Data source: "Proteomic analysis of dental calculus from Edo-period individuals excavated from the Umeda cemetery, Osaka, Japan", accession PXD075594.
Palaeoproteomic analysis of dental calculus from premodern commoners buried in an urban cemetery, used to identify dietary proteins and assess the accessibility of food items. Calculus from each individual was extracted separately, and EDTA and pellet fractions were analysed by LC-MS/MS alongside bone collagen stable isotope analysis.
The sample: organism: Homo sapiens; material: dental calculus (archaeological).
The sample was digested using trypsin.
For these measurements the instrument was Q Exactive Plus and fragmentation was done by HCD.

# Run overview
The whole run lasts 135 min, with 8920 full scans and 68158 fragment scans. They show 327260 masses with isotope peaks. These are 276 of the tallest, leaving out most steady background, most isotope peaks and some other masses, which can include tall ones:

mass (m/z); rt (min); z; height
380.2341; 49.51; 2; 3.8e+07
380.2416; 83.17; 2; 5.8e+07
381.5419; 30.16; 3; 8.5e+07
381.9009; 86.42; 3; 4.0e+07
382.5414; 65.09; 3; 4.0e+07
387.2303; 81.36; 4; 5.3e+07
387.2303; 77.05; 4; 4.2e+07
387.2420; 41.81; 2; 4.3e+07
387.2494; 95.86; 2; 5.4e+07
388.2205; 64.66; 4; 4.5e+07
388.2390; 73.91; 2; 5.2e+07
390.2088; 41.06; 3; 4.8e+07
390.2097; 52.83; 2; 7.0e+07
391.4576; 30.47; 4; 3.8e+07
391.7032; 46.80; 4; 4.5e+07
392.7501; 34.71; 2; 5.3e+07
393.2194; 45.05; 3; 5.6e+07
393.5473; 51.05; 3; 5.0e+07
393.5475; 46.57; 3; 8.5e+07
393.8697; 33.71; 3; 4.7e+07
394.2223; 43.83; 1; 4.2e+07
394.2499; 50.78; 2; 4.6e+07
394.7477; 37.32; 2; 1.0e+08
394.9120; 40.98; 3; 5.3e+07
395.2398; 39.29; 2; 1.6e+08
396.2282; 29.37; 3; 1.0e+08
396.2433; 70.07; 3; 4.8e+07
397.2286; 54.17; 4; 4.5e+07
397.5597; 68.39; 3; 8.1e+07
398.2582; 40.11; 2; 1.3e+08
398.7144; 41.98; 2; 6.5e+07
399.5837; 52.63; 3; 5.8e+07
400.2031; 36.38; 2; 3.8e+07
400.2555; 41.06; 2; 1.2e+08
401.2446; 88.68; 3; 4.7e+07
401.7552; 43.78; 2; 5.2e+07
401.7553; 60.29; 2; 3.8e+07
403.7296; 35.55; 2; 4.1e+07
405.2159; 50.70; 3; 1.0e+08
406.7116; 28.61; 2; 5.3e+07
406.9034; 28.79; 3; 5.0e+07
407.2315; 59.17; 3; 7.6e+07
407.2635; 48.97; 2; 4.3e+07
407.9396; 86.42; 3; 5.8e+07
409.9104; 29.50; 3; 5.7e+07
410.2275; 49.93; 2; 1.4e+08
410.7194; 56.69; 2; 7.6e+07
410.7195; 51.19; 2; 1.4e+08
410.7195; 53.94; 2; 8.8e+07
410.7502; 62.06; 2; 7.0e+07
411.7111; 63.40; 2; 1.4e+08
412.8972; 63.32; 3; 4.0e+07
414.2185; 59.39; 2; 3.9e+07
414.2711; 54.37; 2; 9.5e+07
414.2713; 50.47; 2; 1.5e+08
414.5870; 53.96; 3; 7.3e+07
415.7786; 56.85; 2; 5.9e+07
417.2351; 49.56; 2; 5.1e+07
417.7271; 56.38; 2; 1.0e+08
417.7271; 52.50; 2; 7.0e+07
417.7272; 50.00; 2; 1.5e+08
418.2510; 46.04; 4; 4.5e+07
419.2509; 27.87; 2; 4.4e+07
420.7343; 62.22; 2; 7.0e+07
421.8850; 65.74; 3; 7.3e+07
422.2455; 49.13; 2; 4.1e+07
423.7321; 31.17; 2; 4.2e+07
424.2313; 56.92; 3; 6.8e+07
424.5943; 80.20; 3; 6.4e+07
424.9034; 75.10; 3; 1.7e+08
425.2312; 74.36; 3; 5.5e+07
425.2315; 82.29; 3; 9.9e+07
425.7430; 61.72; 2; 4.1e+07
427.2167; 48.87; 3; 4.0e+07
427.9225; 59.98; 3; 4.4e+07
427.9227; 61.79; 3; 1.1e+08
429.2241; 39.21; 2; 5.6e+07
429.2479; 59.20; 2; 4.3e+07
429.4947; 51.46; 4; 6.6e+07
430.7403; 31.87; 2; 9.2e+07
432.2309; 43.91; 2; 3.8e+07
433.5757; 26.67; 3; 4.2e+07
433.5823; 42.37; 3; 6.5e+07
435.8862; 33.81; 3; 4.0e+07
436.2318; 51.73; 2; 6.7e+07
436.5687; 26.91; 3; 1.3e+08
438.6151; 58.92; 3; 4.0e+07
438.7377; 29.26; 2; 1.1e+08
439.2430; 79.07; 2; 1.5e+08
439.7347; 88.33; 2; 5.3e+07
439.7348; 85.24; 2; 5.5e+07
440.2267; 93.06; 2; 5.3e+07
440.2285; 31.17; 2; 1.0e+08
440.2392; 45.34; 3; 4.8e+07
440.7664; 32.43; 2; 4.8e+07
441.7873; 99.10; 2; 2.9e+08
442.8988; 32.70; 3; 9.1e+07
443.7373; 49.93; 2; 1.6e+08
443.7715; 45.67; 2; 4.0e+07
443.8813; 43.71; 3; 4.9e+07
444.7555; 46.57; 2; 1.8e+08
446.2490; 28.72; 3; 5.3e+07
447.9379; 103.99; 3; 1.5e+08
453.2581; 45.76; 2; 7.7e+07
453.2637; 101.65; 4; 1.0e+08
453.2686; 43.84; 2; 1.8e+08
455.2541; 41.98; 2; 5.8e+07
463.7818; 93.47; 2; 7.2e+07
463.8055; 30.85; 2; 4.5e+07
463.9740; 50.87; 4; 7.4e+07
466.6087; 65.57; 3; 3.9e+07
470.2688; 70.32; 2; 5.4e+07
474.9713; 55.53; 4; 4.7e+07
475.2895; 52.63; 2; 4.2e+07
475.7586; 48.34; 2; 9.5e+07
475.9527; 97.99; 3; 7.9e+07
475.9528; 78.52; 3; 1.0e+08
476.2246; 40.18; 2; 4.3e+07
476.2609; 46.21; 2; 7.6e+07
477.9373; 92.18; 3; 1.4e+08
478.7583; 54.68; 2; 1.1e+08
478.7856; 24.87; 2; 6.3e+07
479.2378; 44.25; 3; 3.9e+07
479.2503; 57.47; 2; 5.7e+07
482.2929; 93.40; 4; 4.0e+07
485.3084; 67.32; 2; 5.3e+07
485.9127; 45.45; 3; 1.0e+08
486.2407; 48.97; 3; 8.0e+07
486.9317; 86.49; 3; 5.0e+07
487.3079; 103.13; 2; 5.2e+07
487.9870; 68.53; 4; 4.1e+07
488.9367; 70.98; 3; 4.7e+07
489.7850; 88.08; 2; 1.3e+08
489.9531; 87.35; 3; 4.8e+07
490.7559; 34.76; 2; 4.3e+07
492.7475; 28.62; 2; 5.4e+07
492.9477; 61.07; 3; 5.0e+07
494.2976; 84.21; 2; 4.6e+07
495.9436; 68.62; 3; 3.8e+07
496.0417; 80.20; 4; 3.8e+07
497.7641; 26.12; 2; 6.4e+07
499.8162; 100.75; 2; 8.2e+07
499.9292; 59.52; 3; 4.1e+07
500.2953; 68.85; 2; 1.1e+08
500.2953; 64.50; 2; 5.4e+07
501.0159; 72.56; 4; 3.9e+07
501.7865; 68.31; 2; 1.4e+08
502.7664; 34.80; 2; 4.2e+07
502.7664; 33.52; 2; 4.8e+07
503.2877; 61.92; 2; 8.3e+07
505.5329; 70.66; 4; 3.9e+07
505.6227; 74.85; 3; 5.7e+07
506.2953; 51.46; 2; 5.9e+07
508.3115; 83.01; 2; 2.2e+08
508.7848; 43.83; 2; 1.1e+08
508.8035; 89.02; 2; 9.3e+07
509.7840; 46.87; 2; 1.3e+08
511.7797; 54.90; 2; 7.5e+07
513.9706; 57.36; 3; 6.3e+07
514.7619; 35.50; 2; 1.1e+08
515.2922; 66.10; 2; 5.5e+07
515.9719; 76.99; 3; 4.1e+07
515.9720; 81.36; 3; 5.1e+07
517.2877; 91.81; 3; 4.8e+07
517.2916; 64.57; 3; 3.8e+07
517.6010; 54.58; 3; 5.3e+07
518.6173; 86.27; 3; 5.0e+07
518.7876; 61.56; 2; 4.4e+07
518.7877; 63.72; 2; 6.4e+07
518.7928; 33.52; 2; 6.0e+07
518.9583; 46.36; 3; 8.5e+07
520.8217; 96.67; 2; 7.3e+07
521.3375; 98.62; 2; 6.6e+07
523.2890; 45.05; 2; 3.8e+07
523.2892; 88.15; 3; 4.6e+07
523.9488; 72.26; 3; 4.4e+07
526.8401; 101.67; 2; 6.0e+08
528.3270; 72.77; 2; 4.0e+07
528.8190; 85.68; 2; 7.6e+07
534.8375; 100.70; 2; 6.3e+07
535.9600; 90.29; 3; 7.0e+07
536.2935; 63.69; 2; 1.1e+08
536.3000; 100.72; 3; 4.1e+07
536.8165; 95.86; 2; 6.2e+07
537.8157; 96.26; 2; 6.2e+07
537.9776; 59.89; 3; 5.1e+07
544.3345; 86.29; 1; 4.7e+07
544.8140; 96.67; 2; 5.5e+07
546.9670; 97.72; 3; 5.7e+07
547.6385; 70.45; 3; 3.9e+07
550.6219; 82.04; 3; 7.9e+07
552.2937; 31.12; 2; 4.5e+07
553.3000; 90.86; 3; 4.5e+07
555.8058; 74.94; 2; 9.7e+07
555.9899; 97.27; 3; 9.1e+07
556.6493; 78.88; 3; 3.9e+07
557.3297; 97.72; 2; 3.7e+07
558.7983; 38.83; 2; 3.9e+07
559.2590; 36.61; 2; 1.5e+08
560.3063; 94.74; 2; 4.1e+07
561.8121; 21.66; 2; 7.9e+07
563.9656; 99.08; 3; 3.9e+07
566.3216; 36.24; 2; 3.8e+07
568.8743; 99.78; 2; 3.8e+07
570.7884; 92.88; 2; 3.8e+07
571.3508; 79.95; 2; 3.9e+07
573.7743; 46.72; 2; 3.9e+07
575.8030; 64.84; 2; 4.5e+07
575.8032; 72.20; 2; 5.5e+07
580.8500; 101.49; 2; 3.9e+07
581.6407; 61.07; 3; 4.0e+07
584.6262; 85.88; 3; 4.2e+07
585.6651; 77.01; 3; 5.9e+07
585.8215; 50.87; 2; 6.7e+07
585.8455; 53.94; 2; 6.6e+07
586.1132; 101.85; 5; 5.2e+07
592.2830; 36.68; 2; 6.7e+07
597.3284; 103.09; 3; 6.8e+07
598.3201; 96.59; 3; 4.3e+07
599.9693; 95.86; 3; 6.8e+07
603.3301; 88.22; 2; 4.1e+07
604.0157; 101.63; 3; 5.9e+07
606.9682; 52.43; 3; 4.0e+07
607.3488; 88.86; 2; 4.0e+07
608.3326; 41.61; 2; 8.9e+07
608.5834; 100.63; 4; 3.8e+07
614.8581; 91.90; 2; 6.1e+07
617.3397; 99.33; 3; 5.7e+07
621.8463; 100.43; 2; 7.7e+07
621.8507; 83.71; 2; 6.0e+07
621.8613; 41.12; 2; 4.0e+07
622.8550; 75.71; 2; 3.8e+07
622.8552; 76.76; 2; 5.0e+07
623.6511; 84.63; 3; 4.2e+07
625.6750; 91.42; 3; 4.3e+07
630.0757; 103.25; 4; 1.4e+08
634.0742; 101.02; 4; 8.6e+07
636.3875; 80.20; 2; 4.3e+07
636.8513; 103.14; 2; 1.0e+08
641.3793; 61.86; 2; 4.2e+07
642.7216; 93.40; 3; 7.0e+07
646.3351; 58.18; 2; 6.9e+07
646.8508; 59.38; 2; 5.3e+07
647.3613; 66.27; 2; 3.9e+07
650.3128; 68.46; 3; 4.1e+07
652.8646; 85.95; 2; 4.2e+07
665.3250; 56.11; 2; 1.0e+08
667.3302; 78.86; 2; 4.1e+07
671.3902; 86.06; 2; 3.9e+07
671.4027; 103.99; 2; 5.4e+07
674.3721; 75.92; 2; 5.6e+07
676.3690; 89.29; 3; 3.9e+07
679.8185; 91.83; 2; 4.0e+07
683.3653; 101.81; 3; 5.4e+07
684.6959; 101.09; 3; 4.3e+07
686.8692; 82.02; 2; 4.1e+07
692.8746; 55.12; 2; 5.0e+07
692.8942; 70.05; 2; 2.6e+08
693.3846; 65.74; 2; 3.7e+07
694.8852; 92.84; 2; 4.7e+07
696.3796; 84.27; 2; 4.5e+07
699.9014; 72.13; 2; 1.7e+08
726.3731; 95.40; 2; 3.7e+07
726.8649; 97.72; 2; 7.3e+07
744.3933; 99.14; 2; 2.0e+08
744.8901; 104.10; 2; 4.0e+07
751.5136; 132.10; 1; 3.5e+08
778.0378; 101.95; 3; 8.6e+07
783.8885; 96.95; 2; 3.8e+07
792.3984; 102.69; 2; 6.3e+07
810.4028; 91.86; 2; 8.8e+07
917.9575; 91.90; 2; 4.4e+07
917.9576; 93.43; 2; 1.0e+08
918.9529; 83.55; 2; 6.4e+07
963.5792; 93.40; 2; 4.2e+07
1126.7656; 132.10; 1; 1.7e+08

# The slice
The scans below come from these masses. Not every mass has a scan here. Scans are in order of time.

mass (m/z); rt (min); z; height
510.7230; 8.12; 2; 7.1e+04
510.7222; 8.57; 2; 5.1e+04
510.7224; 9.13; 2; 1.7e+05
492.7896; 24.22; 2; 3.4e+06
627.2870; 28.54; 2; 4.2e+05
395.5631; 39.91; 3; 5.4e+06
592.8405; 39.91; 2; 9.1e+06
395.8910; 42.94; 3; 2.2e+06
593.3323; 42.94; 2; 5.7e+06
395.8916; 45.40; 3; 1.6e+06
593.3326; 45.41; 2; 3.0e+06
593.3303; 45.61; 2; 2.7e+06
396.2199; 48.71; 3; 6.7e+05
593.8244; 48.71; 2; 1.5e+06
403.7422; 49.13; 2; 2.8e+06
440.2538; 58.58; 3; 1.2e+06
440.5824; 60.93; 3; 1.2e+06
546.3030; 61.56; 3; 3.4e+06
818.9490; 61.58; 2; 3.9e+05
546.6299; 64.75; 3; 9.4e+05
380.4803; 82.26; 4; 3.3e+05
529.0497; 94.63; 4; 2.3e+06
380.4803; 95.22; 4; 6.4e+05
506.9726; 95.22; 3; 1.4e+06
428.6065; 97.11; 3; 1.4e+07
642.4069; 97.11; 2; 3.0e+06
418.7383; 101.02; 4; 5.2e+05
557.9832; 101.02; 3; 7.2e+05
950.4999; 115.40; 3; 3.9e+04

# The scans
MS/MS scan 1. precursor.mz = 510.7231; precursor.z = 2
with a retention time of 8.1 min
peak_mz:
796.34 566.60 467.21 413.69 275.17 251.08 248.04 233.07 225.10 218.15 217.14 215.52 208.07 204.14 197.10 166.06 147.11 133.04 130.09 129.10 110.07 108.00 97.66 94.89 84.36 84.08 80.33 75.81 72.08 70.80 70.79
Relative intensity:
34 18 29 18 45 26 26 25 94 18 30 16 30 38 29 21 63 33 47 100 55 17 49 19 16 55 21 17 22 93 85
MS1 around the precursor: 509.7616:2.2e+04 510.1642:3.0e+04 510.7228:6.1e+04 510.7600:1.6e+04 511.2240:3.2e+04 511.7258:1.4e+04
Explained peaks: 147.11 is y1+ +K, 218.15 is y2+ +A, 275.17 is y3+ +G, 796.34 is y8+, 467.21 is y9++ +H, 225.10 is b2+ +SH, 129.10 is y1-H2O+, 130.09 is y1-NH3+, 197.10 is a2+, 84.08 is imm(K-NH3), 110.07 is imm(H)
Match: SHGDSFDGAK [0.90]

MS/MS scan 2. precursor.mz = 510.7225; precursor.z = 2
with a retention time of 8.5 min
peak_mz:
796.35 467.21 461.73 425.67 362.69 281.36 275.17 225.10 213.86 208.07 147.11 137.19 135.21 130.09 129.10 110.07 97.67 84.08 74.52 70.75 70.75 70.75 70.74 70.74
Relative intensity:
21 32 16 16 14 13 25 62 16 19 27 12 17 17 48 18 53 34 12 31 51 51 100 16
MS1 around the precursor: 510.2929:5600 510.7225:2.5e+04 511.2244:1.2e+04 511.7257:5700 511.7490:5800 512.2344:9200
The same precursor as scan 1 and at about the same time. The peaks in common include that scan's b2+, y1+, y3+, y8+ and y9++.
Explained peaks: 147.11 is y1+ +K, 275.17 is y3+ +GA, 796.35 is y8+, 467.21 is y9++ +H, 225.10 is b2+ +SH, 129.10 is y1-H2O+, 130.09 is y1-NH3+, 84.08 is imm(K-NH3), 110.07 is imm(H)
Match: SHGDSFDGAK [0.90]

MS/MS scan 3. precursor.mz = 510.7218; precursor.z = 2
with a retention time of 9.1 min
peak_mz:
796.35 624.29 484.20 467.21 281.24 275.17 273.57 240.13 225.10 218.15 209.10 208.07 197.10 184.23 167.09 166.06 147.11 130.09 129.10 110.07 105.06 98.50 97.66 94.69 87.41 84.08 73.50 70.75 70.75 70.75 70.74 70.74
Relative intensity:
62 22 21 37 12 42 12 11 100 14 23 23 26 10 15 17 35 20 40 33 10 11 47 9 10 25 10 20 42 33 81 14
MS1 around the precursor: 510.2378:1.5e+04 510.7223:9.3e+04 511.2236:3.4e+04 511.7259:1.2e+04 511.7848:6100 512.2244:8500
Same precursor as scan 2. Recurring here: scan 2's b2+, y1+, y3+, y8+ and y9++.
Explained peaks: 147.11 is y1+ +K, 218.15 is y2+ +A, 275.17 is y3+ +G, 624.29 is y6+ +SFD, 796.35 is y8+ +GD, 467.21 is y9++ +H, 225.10 is b2+ +SH, 129.10 is y1-H2O+, 130.09 is y1-NH3+, 197.10 is a2+, 84.08 is imm(K-NH3), 110.07 is imm(H)
Match: SHGDSFDGAK [0.95]

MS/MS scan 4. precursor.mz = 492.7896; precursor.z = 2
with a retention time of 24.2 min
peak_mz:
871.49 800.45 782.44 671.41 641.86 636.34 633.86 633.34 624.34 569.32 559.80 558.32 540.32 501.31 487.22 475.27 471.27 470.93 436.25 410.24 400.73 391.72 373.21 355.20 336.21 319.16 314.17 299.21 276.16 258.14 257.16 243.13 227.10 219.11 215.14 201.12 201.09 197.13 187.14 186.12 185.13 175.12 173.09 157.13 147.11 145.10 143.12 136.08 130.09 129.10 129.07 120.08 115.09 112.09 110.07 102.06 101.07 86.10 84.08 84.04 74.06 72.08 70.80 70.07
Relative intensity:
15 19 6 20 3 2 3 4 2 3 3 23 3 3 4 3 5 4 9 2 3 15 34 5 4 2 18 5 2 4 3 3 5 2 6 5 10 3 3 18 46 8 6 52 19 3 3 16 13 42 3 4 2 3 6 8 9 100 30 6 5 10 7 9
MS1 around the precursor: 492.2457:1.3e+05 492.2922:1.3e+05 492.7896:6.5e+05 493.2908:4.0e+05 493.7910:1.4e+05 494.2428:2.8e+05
Explained peaks: 147.11 is y1+ +K, 276.16 is y2+ +E, 373.21 is y3+ +P, 501.31 is y4+ +K, 558.32 is y5+ +G, 671.41 is y6+ +L, 336.21 is y6++, 800.45 is y7+ +E, 400.73 is y7++, 871.49 is y8+ +A, 436.25 is y8++, 185.13 is b2+ +LA, 314.17 is b3+ +E, 129.10 is y1-H2O+, 130.09 is y1-NH3+, 258.14 is y2-H2O+, 355.20 is y3-H2O+, 540.32 is y5-H2O+, 782.44 is y7-H2O+, 391.72 is y7-H2O++, 157.13 is a2+, 173.09 is int AE-CO, 186.12 is int GK, 201.09 is int AE, 215.14 is int EL-CO, 227.10 is int PE, 243.13 is int EL, 299.21 is int LGK, 70.07 is imm(P), 84.04 is imm(E-H2O), 84.08 is imm(K-NH3), 86.10 is imm(L/I), 102.06 is imm(E)
Match: LAELGKPEK [0.99]

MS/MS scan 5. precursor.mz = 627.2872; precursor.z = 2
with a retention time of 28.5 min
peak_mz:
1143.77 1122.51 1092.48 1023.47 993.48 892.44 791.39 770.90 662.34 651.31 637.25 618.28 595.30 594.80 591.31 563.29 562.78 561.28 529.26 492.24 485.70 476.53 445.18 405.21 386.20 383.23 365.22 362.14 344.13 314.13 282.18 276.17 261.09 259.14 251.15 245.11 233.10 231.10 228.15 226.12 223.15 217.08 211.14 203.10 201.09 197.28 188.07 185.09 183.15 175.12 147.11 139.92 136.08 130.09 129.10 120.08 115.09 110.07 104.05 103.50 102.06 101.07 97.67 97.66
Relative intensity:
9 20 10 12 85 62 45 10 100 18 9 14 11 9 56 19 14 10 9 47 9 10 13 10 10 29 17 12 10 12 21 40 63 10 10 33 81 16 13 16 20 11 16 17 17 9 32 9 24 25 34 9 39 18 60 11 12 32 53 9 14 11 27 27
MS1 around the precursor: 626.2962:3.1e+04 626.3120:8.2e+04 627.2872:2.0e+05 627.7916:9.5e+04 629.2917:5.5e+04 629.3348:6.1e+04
Explained peaks: 175.12 is y1+ +R, 276.17 is y2+ +T, 405.21 is y3+ +E, 492.24 is y4+ +S, 591.31 is y5+ +V, 662.34 is y6+ +A, 791.39 is y7+ +E, 892.44 is y8+ +T, 993.48 is y9+ +T, 261.09 is b2+ +ME, 362.14 is b3+ +T, 259.14 is y2-NH3+, 344.13 is b3-H2O+, 445.18 is b4-H2O+, 233.10 is a2+, 618.28 is precursor-H2O++, 185.09 is int TT-H2O, 201.09 is int EA, 203.10 is int TT, 231.10 is int ET, 102.06 is imm(E), 104.05 is imm(M)
Match: METTEAVSETR [0.99]

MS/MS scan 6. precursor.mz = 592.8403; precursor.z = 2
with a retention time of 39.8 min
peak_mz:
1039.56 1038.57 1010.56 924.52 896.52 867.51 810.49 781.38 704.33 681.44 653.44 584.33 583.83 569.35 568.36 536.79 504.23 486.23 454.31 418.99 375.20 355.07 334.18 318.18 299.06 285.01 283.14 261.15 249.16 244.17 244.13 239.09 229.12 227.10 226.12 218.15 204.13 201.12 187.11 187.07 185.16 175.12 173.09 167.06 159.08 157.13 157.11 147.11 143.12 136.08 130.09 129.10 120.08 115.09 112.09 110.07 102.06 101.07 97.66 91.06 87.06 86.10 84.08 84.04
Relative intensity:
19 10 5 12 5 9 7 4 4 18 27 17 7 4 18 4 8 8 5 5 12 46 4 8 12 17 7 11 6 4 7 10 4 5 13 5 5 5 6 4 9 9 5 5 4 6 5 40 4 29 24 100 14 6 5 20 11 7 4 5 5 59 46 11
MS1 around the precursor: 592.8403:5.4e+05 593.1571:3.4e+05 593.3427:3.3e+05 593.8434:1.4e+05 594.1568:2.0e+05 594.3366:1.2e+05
Explained peaks: 147.11 is y1+ +K, 261.15 is y2+ +N, 318.18 is y3+ +G, 375.20 is y4+ +G, 504.23 is y5+ +E, 454.31 is b4+, 568.36 is b5+ +N, 681.44 is b6+ +I, 810.49 is b7+ +E, 867.51 is b8+ +G, 924.52 is b9+ +G, 1038.57 is b10+ +N, 129.10 is y1-H2O+, 130.09 is y1-NH3+, 244.13 is y2-NH3+, 486.23 is y5-H2O+, 1010.56 is y10-H2O+, 653.44 is a6+, 896.52 is a9+, 583.83 is precursor-H2O++, 584.33 is precursor-NH3++, 84.04 is imm(E-H2O), 84.08 is imm(K-NH3), 86.10 is imm(L/I), 87.06 is imm(N), 102.06 is imm(E), 112.09 is imm(R-NH3)
Match: RLLANIEGGNK [0.99]

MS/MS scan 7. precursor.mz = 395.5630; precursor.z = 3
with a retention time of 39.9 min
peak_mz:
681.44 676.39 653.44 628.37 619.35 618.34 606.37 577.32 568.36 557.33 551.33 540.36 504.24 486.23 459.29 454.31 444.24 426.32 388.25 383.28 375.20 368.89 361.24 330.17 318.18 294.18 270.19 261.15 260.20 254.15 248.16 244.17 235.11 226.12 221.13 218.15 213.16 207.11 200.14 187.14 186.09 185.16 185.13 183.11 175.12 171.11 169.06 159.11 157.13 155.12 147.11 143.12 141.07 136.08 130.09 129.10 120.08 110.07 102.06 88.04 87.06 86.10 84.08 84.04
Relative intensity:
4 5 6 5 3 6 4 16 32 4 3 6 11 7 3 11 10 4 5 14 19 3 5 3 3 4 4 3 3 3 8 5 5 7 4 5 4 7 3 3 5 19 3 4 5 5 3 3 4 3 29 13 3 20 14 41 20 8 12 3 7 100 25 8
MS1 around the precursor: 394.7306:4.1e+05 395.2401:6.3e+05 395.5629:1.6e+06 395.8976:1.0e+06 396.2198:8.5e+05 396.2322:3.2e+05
Same neutral mass as scan 6, in a different charge state and at about the same time. The peaks in common include scan 6's b4+, b5+, b6+, y1+, y2+, y3+, y4+ and y5+.
Explained peaks: 147.11 is y1+ +K, 261.15 is y2+ +N, 318.18 is y3+ +G, 375.20 is y4+ +G, 504.24 is y5+ +E, 270.19 is b2+ +RL, 383.28 is b3+ +L, 454.31 is b4+ +A, 568.36 is b5+ +N, 681.44 is b6+ +I, 129.10 is y1-H2O+, 130.09 is y1-NH3+, 486.23 is y5-H2O+, 551.33 is b5-NH3+, 426.32 is a4+, 540.36 is a5+, 653.44 is a6+, 157.13 is int LA-CO, 185.13 is int LA, 186.09 is int AN, 84.04 is imm(E-H2O), 84.08 is imm(K-NH3), 86.10 is imm(L/I), 87.06 is imm(N), 102.06 is imm(E)
Match: RLLANIEGGNK [0.99]

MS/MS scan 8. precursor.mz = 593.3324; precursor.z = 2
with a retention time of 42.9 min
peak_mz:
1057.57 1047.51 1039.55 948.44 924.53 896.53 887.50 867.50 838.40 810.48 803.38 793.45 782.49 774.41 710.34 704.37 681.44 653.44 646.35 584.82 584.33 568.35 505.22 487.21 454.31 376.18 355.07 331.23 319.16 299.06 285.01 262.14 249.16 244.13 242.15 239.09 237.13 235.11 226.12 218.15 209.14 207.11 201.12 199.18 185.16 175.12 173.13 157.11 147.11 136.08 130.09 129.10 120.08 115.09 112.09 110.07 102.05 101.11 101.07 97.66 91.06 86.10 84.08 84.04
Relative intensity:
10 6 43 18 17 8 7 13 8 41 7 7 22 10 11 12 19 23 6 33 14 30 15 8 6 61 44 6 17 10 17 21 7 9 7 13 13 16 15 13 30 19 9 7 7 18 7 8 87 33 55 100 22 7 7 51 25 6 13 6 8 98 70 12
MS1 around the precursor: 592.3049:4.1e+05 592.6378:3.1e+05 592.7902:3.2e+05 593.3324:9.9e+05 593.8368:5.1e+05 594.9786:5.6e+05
Against scan 7, this peptide measures about 0.98 Da heavier. The peaks in common include that scan's b4+, b5+, b6+ and y1+. Shifted by that mass: scan 7's y2+ to 262.14, y3+ to 319.16, y4+ to 376.18, y5+ to 505.22.
Explained peaks: 147.11 is y1+ +K, 262.14 is y2+ +N(deam), 319.16 is y3+ +G, 376.18 is y4+ +G, 505.22 is y5+ +E, 803.38 is y8+ +ANI, 454.31 is b4+, 568.35 is b5+ +N, 681.44 is b6+ +I, 810.48 is b7+ +E, 867.50 is b8+ +G, 924.53 is b9+ +G, 1039.55 is b10+ +N(deam), 129.10 is y1-H2O+, 130.09 is y1-NH3+, 244.13 is y2-H2O+, 487.21 is y5-H2O+, 793.45 is b7-NH3+, 653.44 is a6+, 782.49 is a7+, 896.53 is a9+, 584.33 is precursor-H2O++, 584.82 is precursor-NH3++, 84.04 is imm(E-H2O), 84.08 is imm(K-NH3), 86.10 is imm(L/I), 101.11 is imm(K), 102.05 is imm(E), 112.09 is imm(R-NH3)
Match: RLLANIEGGN(deam)K [0.99]

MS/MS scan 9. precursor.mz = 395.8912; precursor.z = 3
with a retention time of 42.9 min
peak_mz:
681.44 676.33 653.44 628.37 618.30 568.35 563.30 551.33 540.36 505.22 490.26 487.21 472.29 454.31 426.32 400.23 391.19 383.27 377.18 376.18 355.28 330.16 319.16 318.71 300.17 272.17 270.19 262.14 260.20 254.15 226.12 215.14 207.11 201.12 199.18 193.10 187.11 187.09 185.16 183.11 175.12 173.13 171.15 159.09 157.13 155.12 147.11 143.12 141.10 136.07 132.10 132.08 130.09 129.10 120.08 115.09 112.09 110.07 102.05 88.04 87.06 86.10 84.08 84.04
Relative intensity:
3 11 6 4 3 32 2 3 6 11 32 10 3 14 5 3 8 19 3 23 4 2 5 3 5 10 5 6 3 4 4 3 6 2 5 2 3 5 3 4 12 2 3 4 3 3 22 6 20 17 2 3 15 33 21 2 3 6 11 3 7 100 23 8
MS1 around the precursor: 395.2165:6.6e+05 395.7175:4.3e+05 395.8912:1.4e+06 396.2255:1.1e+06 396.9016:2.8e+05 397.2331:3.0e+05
Same neutral mass as scan 8, at another charge and at about the same time. Recurring here: that scan's b4+, b5+, b6+, y1+, y2+, y3+, y4+ and y5+.
Explained peaks: 147.11 is y1+ +K, 262.14 is y2+ +N(deam), 319.16 is y3+ +G, 376.18 is y4+ +G, 505.22 is y5+ +E, 618.30 is y6+ +I, 270.19 is b2+ +RL, 383.27 is b3+ +L, 454.31 is b4+ +A, 568.35 is b5+ +N, 681.44 is b6+ +I, 129.10 is y1-H2O+, 130.09 is y1-NH3+, 487.21 is y5-H2O+, 551.33 is b5-NH3+, 355.28 is a3+, 426.32 is a4+, 540.36 is a5+, 653.44 is a6+, 84.04 is imm(E-H2O), 84.08 is imm(K-NH3), 86.10 is imm(L/I), 87.06 is imm(N), 102.05 is imm(E), 112.09 is imm(R-NH3)
Match: RLLANIEGGN(deam)K [0.99]

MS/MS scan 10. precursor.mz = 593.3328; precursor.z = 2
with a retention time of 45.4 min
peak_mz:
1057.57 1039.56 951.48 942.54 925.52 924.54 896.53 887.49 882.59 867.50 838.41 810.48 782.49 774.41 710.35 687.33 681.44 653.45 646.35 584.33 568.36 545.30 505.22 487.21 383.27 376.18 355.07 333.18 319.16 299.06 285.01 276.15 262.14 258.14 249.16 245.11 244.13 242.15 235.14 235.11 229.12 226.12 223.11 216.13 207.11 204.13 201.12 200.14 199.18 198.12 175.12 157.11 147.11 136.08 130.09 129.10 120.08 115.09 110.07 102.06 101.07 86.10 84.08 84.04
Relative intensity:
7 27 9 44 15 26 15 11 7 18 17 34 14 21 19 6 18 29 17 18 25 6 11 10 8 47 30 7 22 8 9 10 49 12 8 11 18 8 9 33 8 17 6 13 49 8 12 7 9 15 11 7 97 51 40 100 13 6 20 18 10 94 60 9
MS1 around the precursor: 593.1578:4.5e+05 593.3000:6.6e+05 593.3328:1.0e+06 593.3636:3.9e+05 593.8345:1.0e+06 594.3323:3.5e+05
Same neutral mass as scan 9, at another charge, but 2 min later. Shared peaks include that scan's b3+, b5+, b6+, y1+, y2+, y3+, y4+ and y5+.
Explained peaks: 147.11 is y1+ +K, 262.14 is y2+ +N(deam), 319.16 is y3+ +G, 376.18 is y4+ +G, 505.22 is y5+ +E, 383.27 is b3+ +RLL, 568.36 is b5+ +AN, 681.44 is b6+ +I, 810.48 is b7+ +E, 867.50 is b8+ +G, 129.10 is y1-H2O+, 130.09 is y1-NH3+, 244.13 is y2-H2O+, 245.11 is y2-NH3+, 487.21 is y5-H2O+, 653.45 is a6+, 782.49 is a7+, 584.33 is precursor-H2O++, 84.04 is imm(E-H2O), 84.08 is imm(K-NH3), 86.10 is imm(L/I), 102.06 is imm(E)
Match: RLLANIEGGN(deam)K [0.99]

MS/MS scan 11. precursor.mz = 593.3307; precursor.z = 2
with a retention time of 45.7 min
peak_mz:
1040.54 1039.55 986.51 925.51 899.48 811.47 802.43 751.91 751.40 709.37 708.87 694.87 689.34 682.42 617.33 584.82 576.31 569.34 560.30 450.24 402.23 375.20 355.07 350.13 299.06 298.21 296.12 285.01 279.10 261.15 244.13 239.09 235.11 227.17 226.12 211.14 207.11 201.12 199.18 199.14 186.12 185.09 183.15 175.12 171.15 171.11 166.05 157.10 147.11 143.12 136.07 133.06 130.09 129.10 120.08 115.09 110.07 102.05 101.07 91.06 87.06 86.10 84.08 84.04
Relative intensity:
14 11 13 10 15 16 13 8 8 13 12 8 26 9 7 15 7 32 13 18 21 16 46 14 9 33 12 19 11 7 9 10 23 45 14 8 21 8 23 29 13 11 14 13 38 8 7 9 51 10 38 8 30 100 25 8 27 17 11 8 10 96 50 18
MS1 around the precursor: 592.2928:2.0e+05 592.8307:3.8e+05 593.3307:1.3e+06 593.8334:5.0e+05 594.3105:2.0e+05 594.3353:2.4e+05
Compared with scan 7, the neutral mass is about 0.98 Da heavier. Shared peaks include that scan's y1+, y2+ and y4+. Shifted by that mass: scan 7's b5+ to 569.34, b6+ to 682.42.
Explained peaks: 147.11 is y1+ +K, 261.15 is y2+ +N, 375.20 is y4+ +GG, 617.33 is y6+ +IE, 569.34 is b5+, 682.42 is b6+ +I, 811.47 is b7+ +E, 925.51 is b9+ +GG, 1039.55 is b10+ +N, 129.10 is y1-H2O+, 130.09 is y1-NH3+, 244.13 is y2-NH3+, 584.82 is precursor-NH3++, 298.21 is int LLA, 84.04 is imm(E-H2O), 84.08 is imm(K-NH3), 86.10 is imm(L/I), 87.06 is imm(N), 102.05 is imm(E)
Match: RLLAN(deam)IEGGNK [0.95]

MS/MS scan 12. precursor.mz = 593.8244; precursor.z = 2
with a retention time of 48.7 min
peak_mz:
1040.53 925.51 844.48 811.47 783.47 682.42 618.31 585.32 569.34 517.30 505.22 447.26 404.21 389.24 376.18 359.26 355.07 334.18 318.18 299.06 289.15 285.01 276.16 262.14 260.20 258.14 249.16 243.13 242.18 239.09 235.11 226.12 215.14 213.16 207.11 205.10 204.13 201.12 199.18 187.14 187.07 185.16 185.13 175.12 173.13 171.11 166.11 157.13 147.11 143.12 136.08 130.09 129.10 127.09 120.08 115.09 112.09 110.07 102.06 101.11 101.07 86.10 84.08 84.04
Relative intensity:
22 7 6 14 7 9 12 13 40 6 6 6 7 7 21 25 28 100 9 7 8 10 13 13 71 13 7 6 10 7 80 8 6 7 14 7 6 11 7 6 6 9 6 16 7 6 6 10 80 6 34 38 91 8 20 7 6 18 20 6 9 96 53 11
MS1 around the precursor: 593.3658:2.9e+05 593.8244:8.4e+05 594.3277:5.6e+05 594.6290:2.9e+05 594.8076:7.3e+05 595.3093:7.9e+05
Compared with scan 9, the neutral mass is about 0.98 Da heavier. Recurring here: scan 9's y1+, y2+, y4+, y5+ and y6+. Moved by the same mass: that scan's b5+ to 569.34, b6+ to 682.42.
Explained peaks: 147.11 is y1+ +K, 262.14 is y2+ +N(deam), 376.18 is y4+ +GG, 505.22 is y5+ +E, 618.31 is y6+ +I, 569.34 is b5+, 682.42 is b6+ +I, 811.47 is b7+ +E, 925.51 is b9+ +GG, 1040.53 is b10+ +N(deam), 129.10 is y1-H2O+, 130.09 is y1-NH3+, 783.47 is a7+, 585.32 is precursor-NH3++, 84.04 is imm(E-H2O), 84.08 is imm(K-NH3), 86.10 is imm(L/I), 101.11 is imm(K), 102.06 is imm(E), 112.09 is imm(R-NH3)
Match: RLLAN(deam)IEGGN(deam)K [0.98]

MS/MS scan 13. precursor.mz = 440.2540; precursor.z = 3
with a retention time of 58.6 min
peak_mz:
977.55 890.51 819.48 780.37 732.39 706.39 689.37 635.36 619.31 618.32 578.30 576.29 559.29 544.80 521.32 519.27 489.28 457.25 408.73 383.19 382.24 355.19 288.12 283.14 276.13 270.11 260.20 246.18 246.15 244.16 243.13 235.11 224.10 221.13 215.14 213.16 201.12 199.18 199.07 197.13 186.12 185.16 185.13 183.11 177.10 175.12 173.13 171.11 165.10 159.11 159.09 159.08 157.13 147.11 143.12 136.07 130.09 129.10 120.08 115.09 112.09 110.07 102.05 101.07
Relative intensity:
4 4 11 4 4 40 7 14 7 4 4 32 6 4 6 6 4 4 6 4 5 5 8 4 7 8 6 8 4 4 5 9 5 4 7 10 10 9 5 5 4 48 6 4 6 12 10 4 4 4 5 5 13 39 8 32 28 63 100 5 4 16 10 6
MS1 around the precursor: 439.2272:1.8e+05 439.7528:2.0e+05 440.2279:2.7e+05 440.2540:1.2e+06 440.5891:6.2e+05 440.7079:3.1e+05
Explained peaks: 147.11 is y1+ +K, 521.32 is y4+ +ARF, 635.36 is y5+ +N, 706.39 is y6+ +A, 819.48 is y7+ +I, 890.51 is y8+ +A, 977.55 is y9+ +S, 489.28 is y9++, 213.16 is b2+ +VL, 129.10 is y1-H2O+, 130.09 is y1-NH3+, 689.37 is y6-NH3+, 544.80 is y10-H2O++, 185.16 is a2+, 157.13 is int AI-CO, 159.08 is int SA, 185.13 is int AI, 215.14 is int LE-CO, 243.13 is int LE, 270.11 is int ESA-H2O, 288.12 is int ESA, 102.05 is imm(E), 112.09 is imm(R-NH3), 120.08 is imm(F)
Match: VLESAIANARFK [0.70] or VIESAIANARFK [0.30]
The sequence fits with Ile and with Leu.

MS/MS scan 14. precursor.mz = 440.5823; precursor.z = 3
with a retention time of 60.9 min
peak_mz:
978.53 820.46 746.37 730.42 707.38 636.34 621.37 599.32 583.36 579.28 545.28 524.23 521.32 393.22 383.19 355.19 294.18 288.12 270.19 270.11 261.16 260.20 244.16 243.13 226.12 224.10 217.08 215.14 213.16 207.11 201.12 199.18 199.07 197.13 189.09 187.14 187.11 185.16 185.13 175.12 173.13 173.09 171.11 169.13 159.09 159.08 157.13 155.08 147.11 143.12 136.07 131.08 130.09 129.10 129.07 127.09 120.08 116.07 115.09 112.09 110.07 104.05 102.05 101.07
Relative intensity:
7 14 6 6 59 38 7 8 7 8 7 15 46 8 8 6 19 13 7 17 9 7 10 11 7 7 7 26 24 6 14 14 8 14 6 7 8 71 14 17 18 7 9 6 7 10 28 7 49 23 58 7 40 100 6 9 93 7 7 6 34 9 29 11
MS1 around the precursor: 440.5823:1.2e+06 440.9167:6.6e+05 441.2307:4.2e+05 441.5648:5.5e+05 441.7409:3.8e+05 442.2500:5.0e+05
Explained peaks: 147.11 is y1+ +K, 294.18 is y2+ +F, 521.32 is y4+ +AR, 636.34 is y5+ +N(deam), 707.38 is y6+ +A, 820.46 is y7+ +I, 978.53 is y9+ +SA, 213.16 is b2+ +VL, 129.10 is y1-H2O+, 130.09 is y1-NH3+, 545.28 is y10-H2O++, 185.16 is a2+, 270.11 is int ESA-H2O, 288.12 is int ESA, 102.05 is imm(E), 112.09 is imm(R-NH3), 120.08 is imm(F)
Match: VLESAIAN(deam)ARFK [0.50] or VIESAIAN(deam)ARFK [0.50]
The sequence fits with Ile and with Leu.

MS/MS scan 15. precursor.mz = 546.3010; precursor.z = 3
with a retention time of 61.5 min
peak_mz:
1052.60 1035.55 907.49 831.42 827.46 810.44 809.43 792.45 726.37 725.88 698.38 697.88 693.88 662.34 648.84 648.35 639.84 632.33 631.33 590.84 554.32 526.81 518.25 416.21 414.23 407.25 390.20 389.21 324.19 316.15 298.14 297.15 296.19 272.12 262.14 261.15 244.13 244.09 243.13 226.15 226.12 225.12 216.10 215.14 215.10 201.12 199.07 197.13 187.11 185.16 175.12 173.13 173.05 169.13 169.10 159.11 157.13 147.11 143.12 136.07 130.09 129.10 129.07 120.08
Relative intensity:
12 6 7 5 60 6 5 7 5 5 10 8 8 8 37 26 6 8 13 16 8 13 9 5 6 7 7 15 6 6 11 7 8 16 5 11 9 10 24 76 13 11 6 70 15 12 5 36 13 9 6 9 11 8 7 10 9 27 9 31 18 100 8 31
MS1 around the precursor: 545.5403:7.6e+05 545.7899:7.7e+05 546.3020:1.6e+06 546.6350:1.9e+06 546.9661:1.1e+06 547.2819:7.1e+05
Explained peaks: 147.11 is y1+ +K, 261.15 is y2+ +N, 389.21 is y4+ +GA, 518.25 is y5+ +E, 631.33 is y6+ +L, 827.46 is y8+ +PV, 414.23 is y8++, 1052.60 is y10+ +PK, 526.81 is y10++, 590.84 is y12++ +GA, 648.35 is y13++ +D, 697.88 is y14++ +V, 243.13 is b2+ +EL, 810.44 is b8+, 907.49 is b9+ +P, 129.10 is y1-H2O+, 130.09 is y1-NH3+, 244.13 is y2-NH3+, 639.84 is y13-NH3++, 225.12 is b2-H2O+, 324.19 is b3-H2O+, 215.14 is a2+, 226.12 is int GAP, 244.09 is int DGA, 272.12 is int VDG, 698.38 is y14++ iso1
Match: ELVDGAPKPVLEGANK [0.99]

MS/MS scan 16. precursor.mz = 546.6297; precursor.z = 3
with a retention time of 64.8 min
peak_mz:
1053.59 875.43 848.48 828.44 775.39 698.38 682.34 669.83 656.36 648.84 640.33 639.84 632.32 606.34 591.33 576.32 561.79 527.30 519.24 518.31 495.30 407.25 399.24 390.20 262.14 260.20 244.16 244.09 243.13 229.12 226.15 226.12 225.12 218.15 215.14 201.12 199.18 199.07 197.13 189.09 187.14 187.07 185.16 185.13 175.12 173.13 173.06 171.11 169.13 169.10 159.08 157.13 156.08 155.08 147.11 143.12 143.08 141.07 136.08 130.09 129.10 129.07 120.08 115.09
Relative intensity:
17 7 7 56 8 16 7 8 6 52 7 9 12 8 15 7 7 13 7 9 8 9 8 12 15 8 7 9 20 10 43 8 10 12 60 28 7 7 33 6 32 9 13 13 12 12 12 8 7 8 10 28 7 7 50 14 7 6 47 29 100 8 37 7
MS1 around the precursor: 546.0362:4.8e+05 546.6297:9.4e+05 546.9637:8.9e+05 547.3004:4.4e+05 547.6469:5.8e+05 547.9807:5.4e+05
Against scan 15, the neutral mass is about 0.99 Da heavier. Recurring here: scan 15's b2+ and y1+. Shifted by that mass: scan 15's y2+ to 262.14, y4+ to 390.20, y5+ to 519.24, y6+ to 632.32, y8+ to 828.44.
Explained peaks: 147.11 is y1+ +K, 262.14 is y2+ +N(deam), 390.20 is y4+ +GA, 519.24 is y5+ +E, 632.32 is y6+ +L, 828.44 is y8+ +PV, 1053.59 is y10+ +PK, 527.30 is y10++, 591.33 is y12++ +GA, 648.84 is y13++ +D, 698.38 is y14++ +V, 243.13 is b2+ +EL, 682.34 is b7+, 129.10 is y1-H2O+, 130.09 is y1-NH3+, 639.84 is y13-H2O++, 640.33 is y13-NH3++, 225.12 is b2-H2O+, 215.14 is a2+, 226.12 is int GAP, 244.09 is int DGA
Match: ELVDGAPKPVLEGAN(deam)K [0.99]

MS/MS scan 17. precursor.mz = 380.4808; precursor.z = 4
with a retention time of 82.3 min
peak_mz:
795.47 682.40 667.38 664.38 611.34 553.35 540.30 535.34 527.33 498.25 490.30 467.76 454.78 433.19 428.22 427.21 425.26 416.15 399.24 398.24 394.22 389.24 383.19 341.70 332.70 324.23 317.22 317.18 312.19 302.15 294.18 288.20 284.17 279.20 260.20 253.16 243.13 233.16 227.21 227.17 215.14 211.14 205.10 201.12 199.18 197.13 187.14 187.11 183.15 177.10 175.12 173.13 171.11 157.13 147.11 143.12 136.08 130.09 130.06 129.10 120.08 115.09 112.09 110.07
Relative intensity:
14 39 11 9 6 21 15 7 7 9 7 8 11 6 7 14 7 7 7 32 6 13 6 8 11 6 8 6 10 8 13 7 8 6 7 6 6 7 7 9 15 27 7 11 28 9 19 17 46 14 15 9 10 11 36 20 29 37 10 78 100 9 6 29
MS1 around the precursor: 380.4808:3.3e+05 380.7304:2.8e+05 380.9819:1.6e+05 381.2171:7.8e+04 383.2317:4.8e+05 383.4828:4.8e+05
Explained peaks: 147.11 is y1+ +K, 284.17 is y2+ +H, 553.35 is y4+ +LR, 682.40 is y5+ +E, 341.70 is y5++, 795.47 is y6+ +L, 398.24 is y6++, 454.78 is y7++ +L, 490.30 is y8++ +A, 211.14 is b2+ +IP, 324.23 is b3+ +I, 540.30 is b5+ +TD, 611.34 is b6+ +A, 129.10 is y1-H2O+, 130.09 is y1-NH3+, 664.38 is y5-H2O+, 332.70 is y5-H2O++, 389.24 is y6-H2O++, 183.15 is a2+, 294.18 is int PIT-H2O, 312.19 is int PIT, 427.21 is int PITD, 498.25 is int PITDA, 110.07 is imm(H), 112.09 is imm(R-NH3)
Match: IPITDALLELRHK [0.99]

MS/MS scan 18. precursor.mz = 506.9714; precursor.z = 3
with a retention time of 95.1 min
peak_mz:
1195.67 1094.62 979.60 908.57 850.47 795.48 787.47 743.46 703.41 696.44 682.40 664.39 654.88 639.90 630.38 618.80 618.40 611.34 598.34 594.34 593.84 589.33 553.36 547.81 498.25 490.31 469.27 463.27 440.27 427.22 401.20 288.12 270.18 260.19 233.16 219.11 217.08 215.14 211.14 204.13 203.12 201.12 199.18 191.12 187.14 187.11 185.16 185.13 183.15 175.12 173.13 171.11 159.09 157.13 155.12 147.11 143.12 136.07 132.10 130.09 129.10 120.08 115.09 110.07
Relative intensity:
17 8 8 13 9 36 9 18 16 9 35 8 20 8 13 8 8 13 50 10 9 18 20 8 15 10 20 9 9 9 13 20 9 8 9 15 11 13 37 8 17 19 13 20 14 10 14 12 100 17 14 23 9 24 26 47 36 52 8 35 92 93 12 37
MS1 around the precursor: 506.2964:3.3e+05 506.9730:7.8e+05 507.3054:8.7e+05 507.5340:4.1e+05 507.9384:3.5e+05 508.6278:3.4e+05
The same neutral mass as scan 17, in a different charge state, but 13 min later. Shared peaks include scan 17's b2+, b6+, y1+, y4+, y5+, y6+ and y8++.
Explained peaks: 147.11 is y1+ +K, 440.27 is y3+ +RH, 553.36 is y4+ +L, 682.40 is y5+ +E, 795.48 is y6+ +L, 908.57 is y7+ +L, 979.60 is y8+ +A, 490.31 is y8++, 1094.62 is y9+ +D, 547.81 is y9++, 1195.67 is y10+ +T, 598.34 is y10++, 654.88 is y11++ +I, 703.41 is y12++ +P, 469.27 is y12+++, 211.14 is b2+ +IP, 611.34 is b6+, 129.10 is y1-H2O+, 130.09 is y1-NH3+, 664.39 is y5-H2O+, 589.33 is y10-H2O++, 183.15 is a2+, 157.13 is int AL-CO, 185.13 is int AL, 187.14 is int IT-CO, 215.14 is int IT, 217.08 is int TD, 288.12 is int TDA, 401.20 is int ITDA, 427.22 is int PITD, 498.25 is int PITDA, 110.07 is imm(H)
Match: IPITDALLELRHK [0.99]

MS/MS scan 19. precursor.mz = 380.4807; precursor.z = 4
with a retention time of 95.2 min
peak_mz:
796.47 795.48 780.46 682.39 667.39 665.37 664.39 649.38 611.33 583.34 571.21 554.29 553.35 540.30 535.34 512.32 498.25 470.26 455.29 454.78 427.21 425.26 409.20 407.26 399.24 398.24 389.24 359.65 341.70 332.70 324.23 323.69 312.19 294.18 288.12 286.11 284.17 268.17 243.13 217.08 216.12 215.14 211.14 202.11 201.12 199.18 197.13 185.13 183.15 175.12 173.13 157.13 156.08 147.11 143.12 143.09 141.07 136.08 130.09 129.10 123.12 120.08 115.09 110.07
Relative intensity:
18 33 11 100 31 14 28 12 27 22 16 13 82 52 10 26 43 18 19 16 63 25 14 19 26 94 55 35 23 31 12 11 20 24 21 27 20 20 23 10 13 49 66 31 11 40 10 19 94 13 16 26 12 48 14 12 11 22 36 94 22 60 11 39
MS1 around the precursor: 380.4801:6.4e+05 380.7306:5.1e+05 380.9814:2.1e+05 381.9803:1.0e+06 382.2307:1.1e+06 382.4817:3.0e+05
The same precursor as scan 17, but 13 min later. The peaks in common include scan 17's y1+, y2+, y4+, y5+, y5++, y6+, y6++ and y7++.
Explained peaks: 147.11 is y1+ +K, 284.17 is y2+ +H, 553.35 is y4+ +LR, 682.39 is y5+ +E, 341.70 is y5++, 795.48 is y6+ +L, 398.24 is y6++, 454.78 is y7++ +L, 211.14 is b2+ +IP, 324.23 is b3+ +I, 540.30 is b5+ +TD, 611.33 is b6+ +A, 129.10 is y1-H2O+, 130.09 is y1-NH3+, 535.34 is y4-H2O+, 664.39 is y5-H2O+, 665.37 is y5-NH3+, 332.70 is y5-H2O++, 389.24 is y6-H2O++, 183.15 is a2+, 583.34 is a6+, 157.13 is int AL-CO, 185.13 is int AL, 197.13 is int IT-H2O, 215.14 is int IT, 217.08 is int TD, 243.13 is int LE, 288.12 is int TDA, 294.18 is int PIT-H2O, 312.19 is int PIT, 399.24 is int ELR, 427.21 is int PITD, 498.25 is int PITDA, 512.32 is int LELR, 110.07 is imm(H)
Match: IPITDALLELRHK [0.98]

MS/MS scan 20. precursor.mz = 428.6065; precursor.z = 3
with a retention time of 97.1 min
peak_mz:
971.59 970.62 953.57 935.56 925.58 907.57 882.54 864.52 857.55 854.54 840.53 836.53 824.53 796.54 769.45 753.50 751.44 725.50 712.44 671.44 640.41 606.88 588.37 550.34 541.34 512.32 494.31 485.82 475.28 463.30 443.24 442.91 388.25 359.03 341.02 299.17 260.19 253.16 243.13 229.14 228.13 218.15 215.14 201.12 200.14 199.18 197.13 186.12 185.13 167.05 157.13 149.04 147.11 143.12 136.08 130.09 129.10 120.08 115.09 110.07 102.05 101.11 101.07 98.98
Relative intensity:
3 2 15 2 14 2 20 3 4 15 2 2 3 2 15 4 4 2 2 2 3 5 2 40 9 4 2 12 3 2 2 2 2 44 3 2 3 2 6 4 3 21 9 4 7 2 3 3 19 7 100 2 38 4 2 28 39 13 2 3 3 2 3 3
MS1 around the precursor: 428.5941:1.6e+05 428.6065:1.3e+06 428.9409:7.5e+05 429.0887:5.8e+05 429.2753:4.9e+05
Explained peaks: 147.11 is y1+ +K, 218.15 is y2+ +A, 388.25 is y4+ +GL, 475.28 is y5+ +S, 588.37 is y6+ +I, 857.55 is y8+ +LR, 485.82 is y9++ +L, 550.34 is y10++ +E, 606.88 is y11++ +I, 185.13 is b2+ +AI, 953.57 is b9+, 129.10 is y1-H2O+, 130.09 is y1-NH3+, 200.14 is y2-H2O+, 201.12 is y2-NH3+, 229.14 is y5-H2O++, 840.53 is y8-NH3+, 541.34 is y10-H2O++, 935.56 is b9-H2O+, 157.13 is a2+, 925.58 is a9+, 215.14 is int IE-CO, 243.13 is int IE, 512.32 is int ELLR, 101.11 is imm(K), 102.05 is imm(E)
Match: AIELLRISGLAK [0.99]

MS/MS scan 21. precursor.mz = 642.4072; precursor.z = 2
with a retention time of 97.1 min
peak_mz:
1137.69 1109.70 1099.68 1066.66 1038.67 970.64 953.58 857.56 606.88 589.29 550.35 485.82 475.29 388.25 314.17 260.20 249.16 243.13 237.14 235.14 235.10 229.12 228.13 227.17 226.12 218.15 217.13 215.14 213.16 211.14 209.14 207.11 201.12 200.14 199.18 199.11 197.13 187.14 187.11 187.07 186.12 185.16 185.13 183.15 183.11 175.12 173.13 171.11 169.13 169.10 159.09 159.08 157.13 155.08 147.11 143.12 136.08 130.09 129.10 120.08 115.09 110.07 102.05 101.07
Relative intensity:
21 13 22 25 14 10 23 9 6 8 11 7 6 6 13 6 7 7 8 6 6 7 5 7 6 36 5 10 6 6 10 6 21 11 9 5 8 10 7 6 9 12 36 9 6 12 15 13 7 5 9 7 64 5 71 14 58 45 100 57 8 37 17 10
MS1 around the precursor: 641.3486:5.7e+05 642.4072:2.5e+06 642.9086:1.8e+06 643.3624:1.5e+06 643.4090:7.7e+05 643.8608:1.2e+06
Same neutral mass as scan 20, in a different charge state and at about the same time. The peaks in common include that scan's y1+, y2+, y4+, y5+, y8+, y9++, y10++ and y11++.
Explained peaks: 147.11 is y1+ +K, 218.15 is y2+ +A, 388.25 is y4+ +GL, 475.29 is y5+ +S, 857.56 is y8+ +LRI, 970.64 is y9+ +L, 485.82 is y9++, 1099.68 is y10+ +E, 550.35 is y10++, 606.88 is y11++ +I, 185.13 is b2+ +AI, 314.17 is b3+ +E, 953.58 is b9+, 1066.66 is b10+ +L, 1137.69 is b11+ +A, 129.10 is y1-H2O+, 130.09 is y1-NH3+, 200.14 is y2-H2O+, 201.12 is y2-NH3+, 157.13 is a2+, 1038.67 is a10+, 1109.70 is a11+, 143.12 is int GL-CO, 171.11 is int GL, 199.18 is int LL-CO, 215.14 is int IE-CO, 227.17 is int LL, 243.13 is int IE, 102.05 is imm(E)
Match: AIELLRISGLAK [0.99]

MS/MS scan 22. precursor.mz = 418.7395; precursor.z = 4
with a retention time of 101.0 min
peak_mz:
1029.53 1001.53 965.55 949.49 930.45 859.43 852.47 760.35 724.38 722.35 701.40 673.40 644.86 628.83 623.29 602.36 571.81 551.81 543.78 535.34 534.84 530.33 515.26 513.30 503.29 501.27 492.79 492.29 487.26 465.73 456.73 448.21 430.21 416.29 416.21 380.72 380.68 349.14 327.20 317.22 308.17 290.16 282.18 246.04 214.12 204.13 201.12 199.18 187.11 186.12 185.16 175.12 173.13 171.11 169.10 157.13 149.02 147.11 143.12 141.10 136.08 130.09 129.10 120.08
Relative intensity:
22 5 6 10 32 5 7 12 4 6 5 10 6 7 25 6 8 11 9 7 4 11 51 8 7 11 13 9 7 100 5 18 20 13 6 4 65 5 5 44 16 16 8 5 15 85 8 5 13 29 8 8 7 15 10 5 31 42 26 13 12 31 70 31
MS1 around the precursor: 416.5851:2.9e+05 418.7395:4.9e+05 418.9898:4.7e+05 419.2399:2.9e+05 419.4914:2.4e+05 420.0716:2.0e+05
Explained peaks: 147.11 is y1+ +K, 204.13 is y2+ +G, 317.22 is y3+ +I, 416.29 is y4+ +V, 530.33 is y5+ +N, 171.11 is b2+ +GI, 308.17 is b3+ +H, 930.45 is b8+, 465.73 is b8++, 1029.53 is b9+ +V, 515.26 is b9++, 571.81 is b10++ +I, 628.83 is b11++ +N, 129.10 is y1-H2O+, 130.09 is y1-NH3+, 186.12 is y2-H2O+, 187.11 is y2-NH3+, 513.30 is y5-NH3+, 290.16 is b3-H2O+, 456.73 is b8-H2O++, 143.12 is a2+, 1001.53 is a9+, 214.12 is int NV, 327.20 is int VIN, 120.08 is imm(F)
Match: GIHGFRFDVINVIGK [0.99]

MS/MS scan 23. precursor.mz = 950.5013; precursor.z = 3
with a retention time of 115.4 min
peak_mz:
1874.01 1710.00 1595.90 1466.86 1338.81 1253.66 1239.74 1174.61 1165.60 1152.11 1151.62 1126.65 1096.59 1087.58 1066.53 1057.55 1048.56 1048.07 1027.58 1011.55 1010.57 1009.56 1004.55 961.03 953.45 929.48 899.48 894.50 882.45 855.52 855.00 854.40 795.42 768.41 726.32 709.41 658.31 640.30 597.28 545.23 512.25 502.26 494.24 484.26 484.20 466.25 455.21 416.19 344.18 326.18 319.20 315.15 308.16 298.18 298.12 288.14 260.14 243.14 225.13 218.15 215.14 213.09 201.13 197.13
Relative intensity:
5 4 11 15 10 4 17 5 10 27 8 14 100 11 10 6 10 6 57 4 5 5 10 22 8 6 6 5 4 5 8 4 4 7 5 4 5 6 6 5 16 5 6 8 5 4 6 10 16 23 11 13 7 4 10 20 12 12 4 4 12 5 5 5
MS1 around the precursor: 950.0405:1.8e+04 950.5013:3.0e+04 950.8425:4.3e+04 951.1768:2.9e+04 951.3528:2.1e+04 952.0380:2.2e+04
Explained peaks: 319.20 is y3+ +TAK, 1027.58 is y10+, 1126.65 is y11+ +V, 1239.74 is y12+ +L, 1338.81 is y13+ +V, 1466.86 is y15+ +GA, 1595.90 is y16+ +E, 855.00 is y17++ +I, 961.03 is y19++ +PD, 1004.55 is y20++ +S, 1048.07 is y21++ +S, 1096.59 is y22++ +P, 1253.66 is y24++ +WQ, 344.18 is b3+ +ELT, 658.31 is b5+ +WQ, 1087.58 is y22-H2O++, 1151.62 is y23-H2O++, 1152.11 is y23-NH3++, 512.25 is b4-H2O+, 640.30 is b5-H2O+, 416.19 is int TWQ, 455.21 is int PDIE, 484.20 is int PSSPD, 597.28 is int PSSPDI, 1048.56 is y21++ iso1
Match: ELTWQPSSPDIEGAVLVPGRVLADTAK [0.90]

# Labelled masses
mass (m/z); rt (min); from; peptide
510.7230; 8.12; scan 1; SHGDSFDGAK
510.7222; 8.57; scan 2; SHGDSFDGAK
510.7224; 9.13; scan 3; SHGDSFDGAK
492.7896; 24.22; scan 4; LAELGKPEK
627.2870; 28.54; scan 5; METTEAVSETR
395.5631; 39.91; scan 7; RLLANIEGGNK
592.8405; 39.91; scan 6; RLLANIEGGNK
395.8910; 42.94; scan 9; RLLANIEGGN(deam)K
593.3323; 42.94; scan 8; RLLANIEGGN(deam)K
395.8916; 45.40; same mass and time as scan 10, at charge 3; RLLANIEGGN(deam)K
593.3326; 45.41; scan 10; RLLANIEGGN(deam)K
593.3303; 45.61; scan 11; RLLAN(deam)IEGGNK
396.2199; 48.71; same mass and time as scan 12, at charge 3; RLLAN(deam)IEGGN(deam)K
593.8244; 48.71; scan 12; RLLAN(deam)IEGGN(deam)K
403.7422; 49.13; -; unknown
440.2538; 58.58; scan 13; VLESAIANARFK (I or L uncertain)
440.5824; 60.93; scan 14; VLESAIAN(deam)ARFK (I or L uncertain)
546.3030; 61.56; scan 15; ELVDGAPKPVLEGANK
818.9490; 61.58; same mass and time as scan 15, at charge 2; ELVDGAPKPVLEGANK
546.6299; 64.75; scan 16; ELVDGAPKPVLEGAN(deam)K
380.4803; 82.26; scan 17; IPITDALLELRHK
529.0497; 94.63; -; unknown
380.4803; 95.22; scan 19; IPITDALLELRHK
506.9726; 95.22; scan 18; IPITDALLELRHK
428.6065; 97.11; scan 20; AIELLRISGLAK
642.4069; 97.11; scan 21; AIELLRISGLAK
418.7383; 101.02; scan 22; GIHGFRFDVINVIGK
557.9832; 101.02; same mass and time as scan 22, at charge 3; GIHGFRFDVINVIGK
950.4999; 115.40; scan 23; ELTWQPSSPDIEGAVLVPGRVLADTAK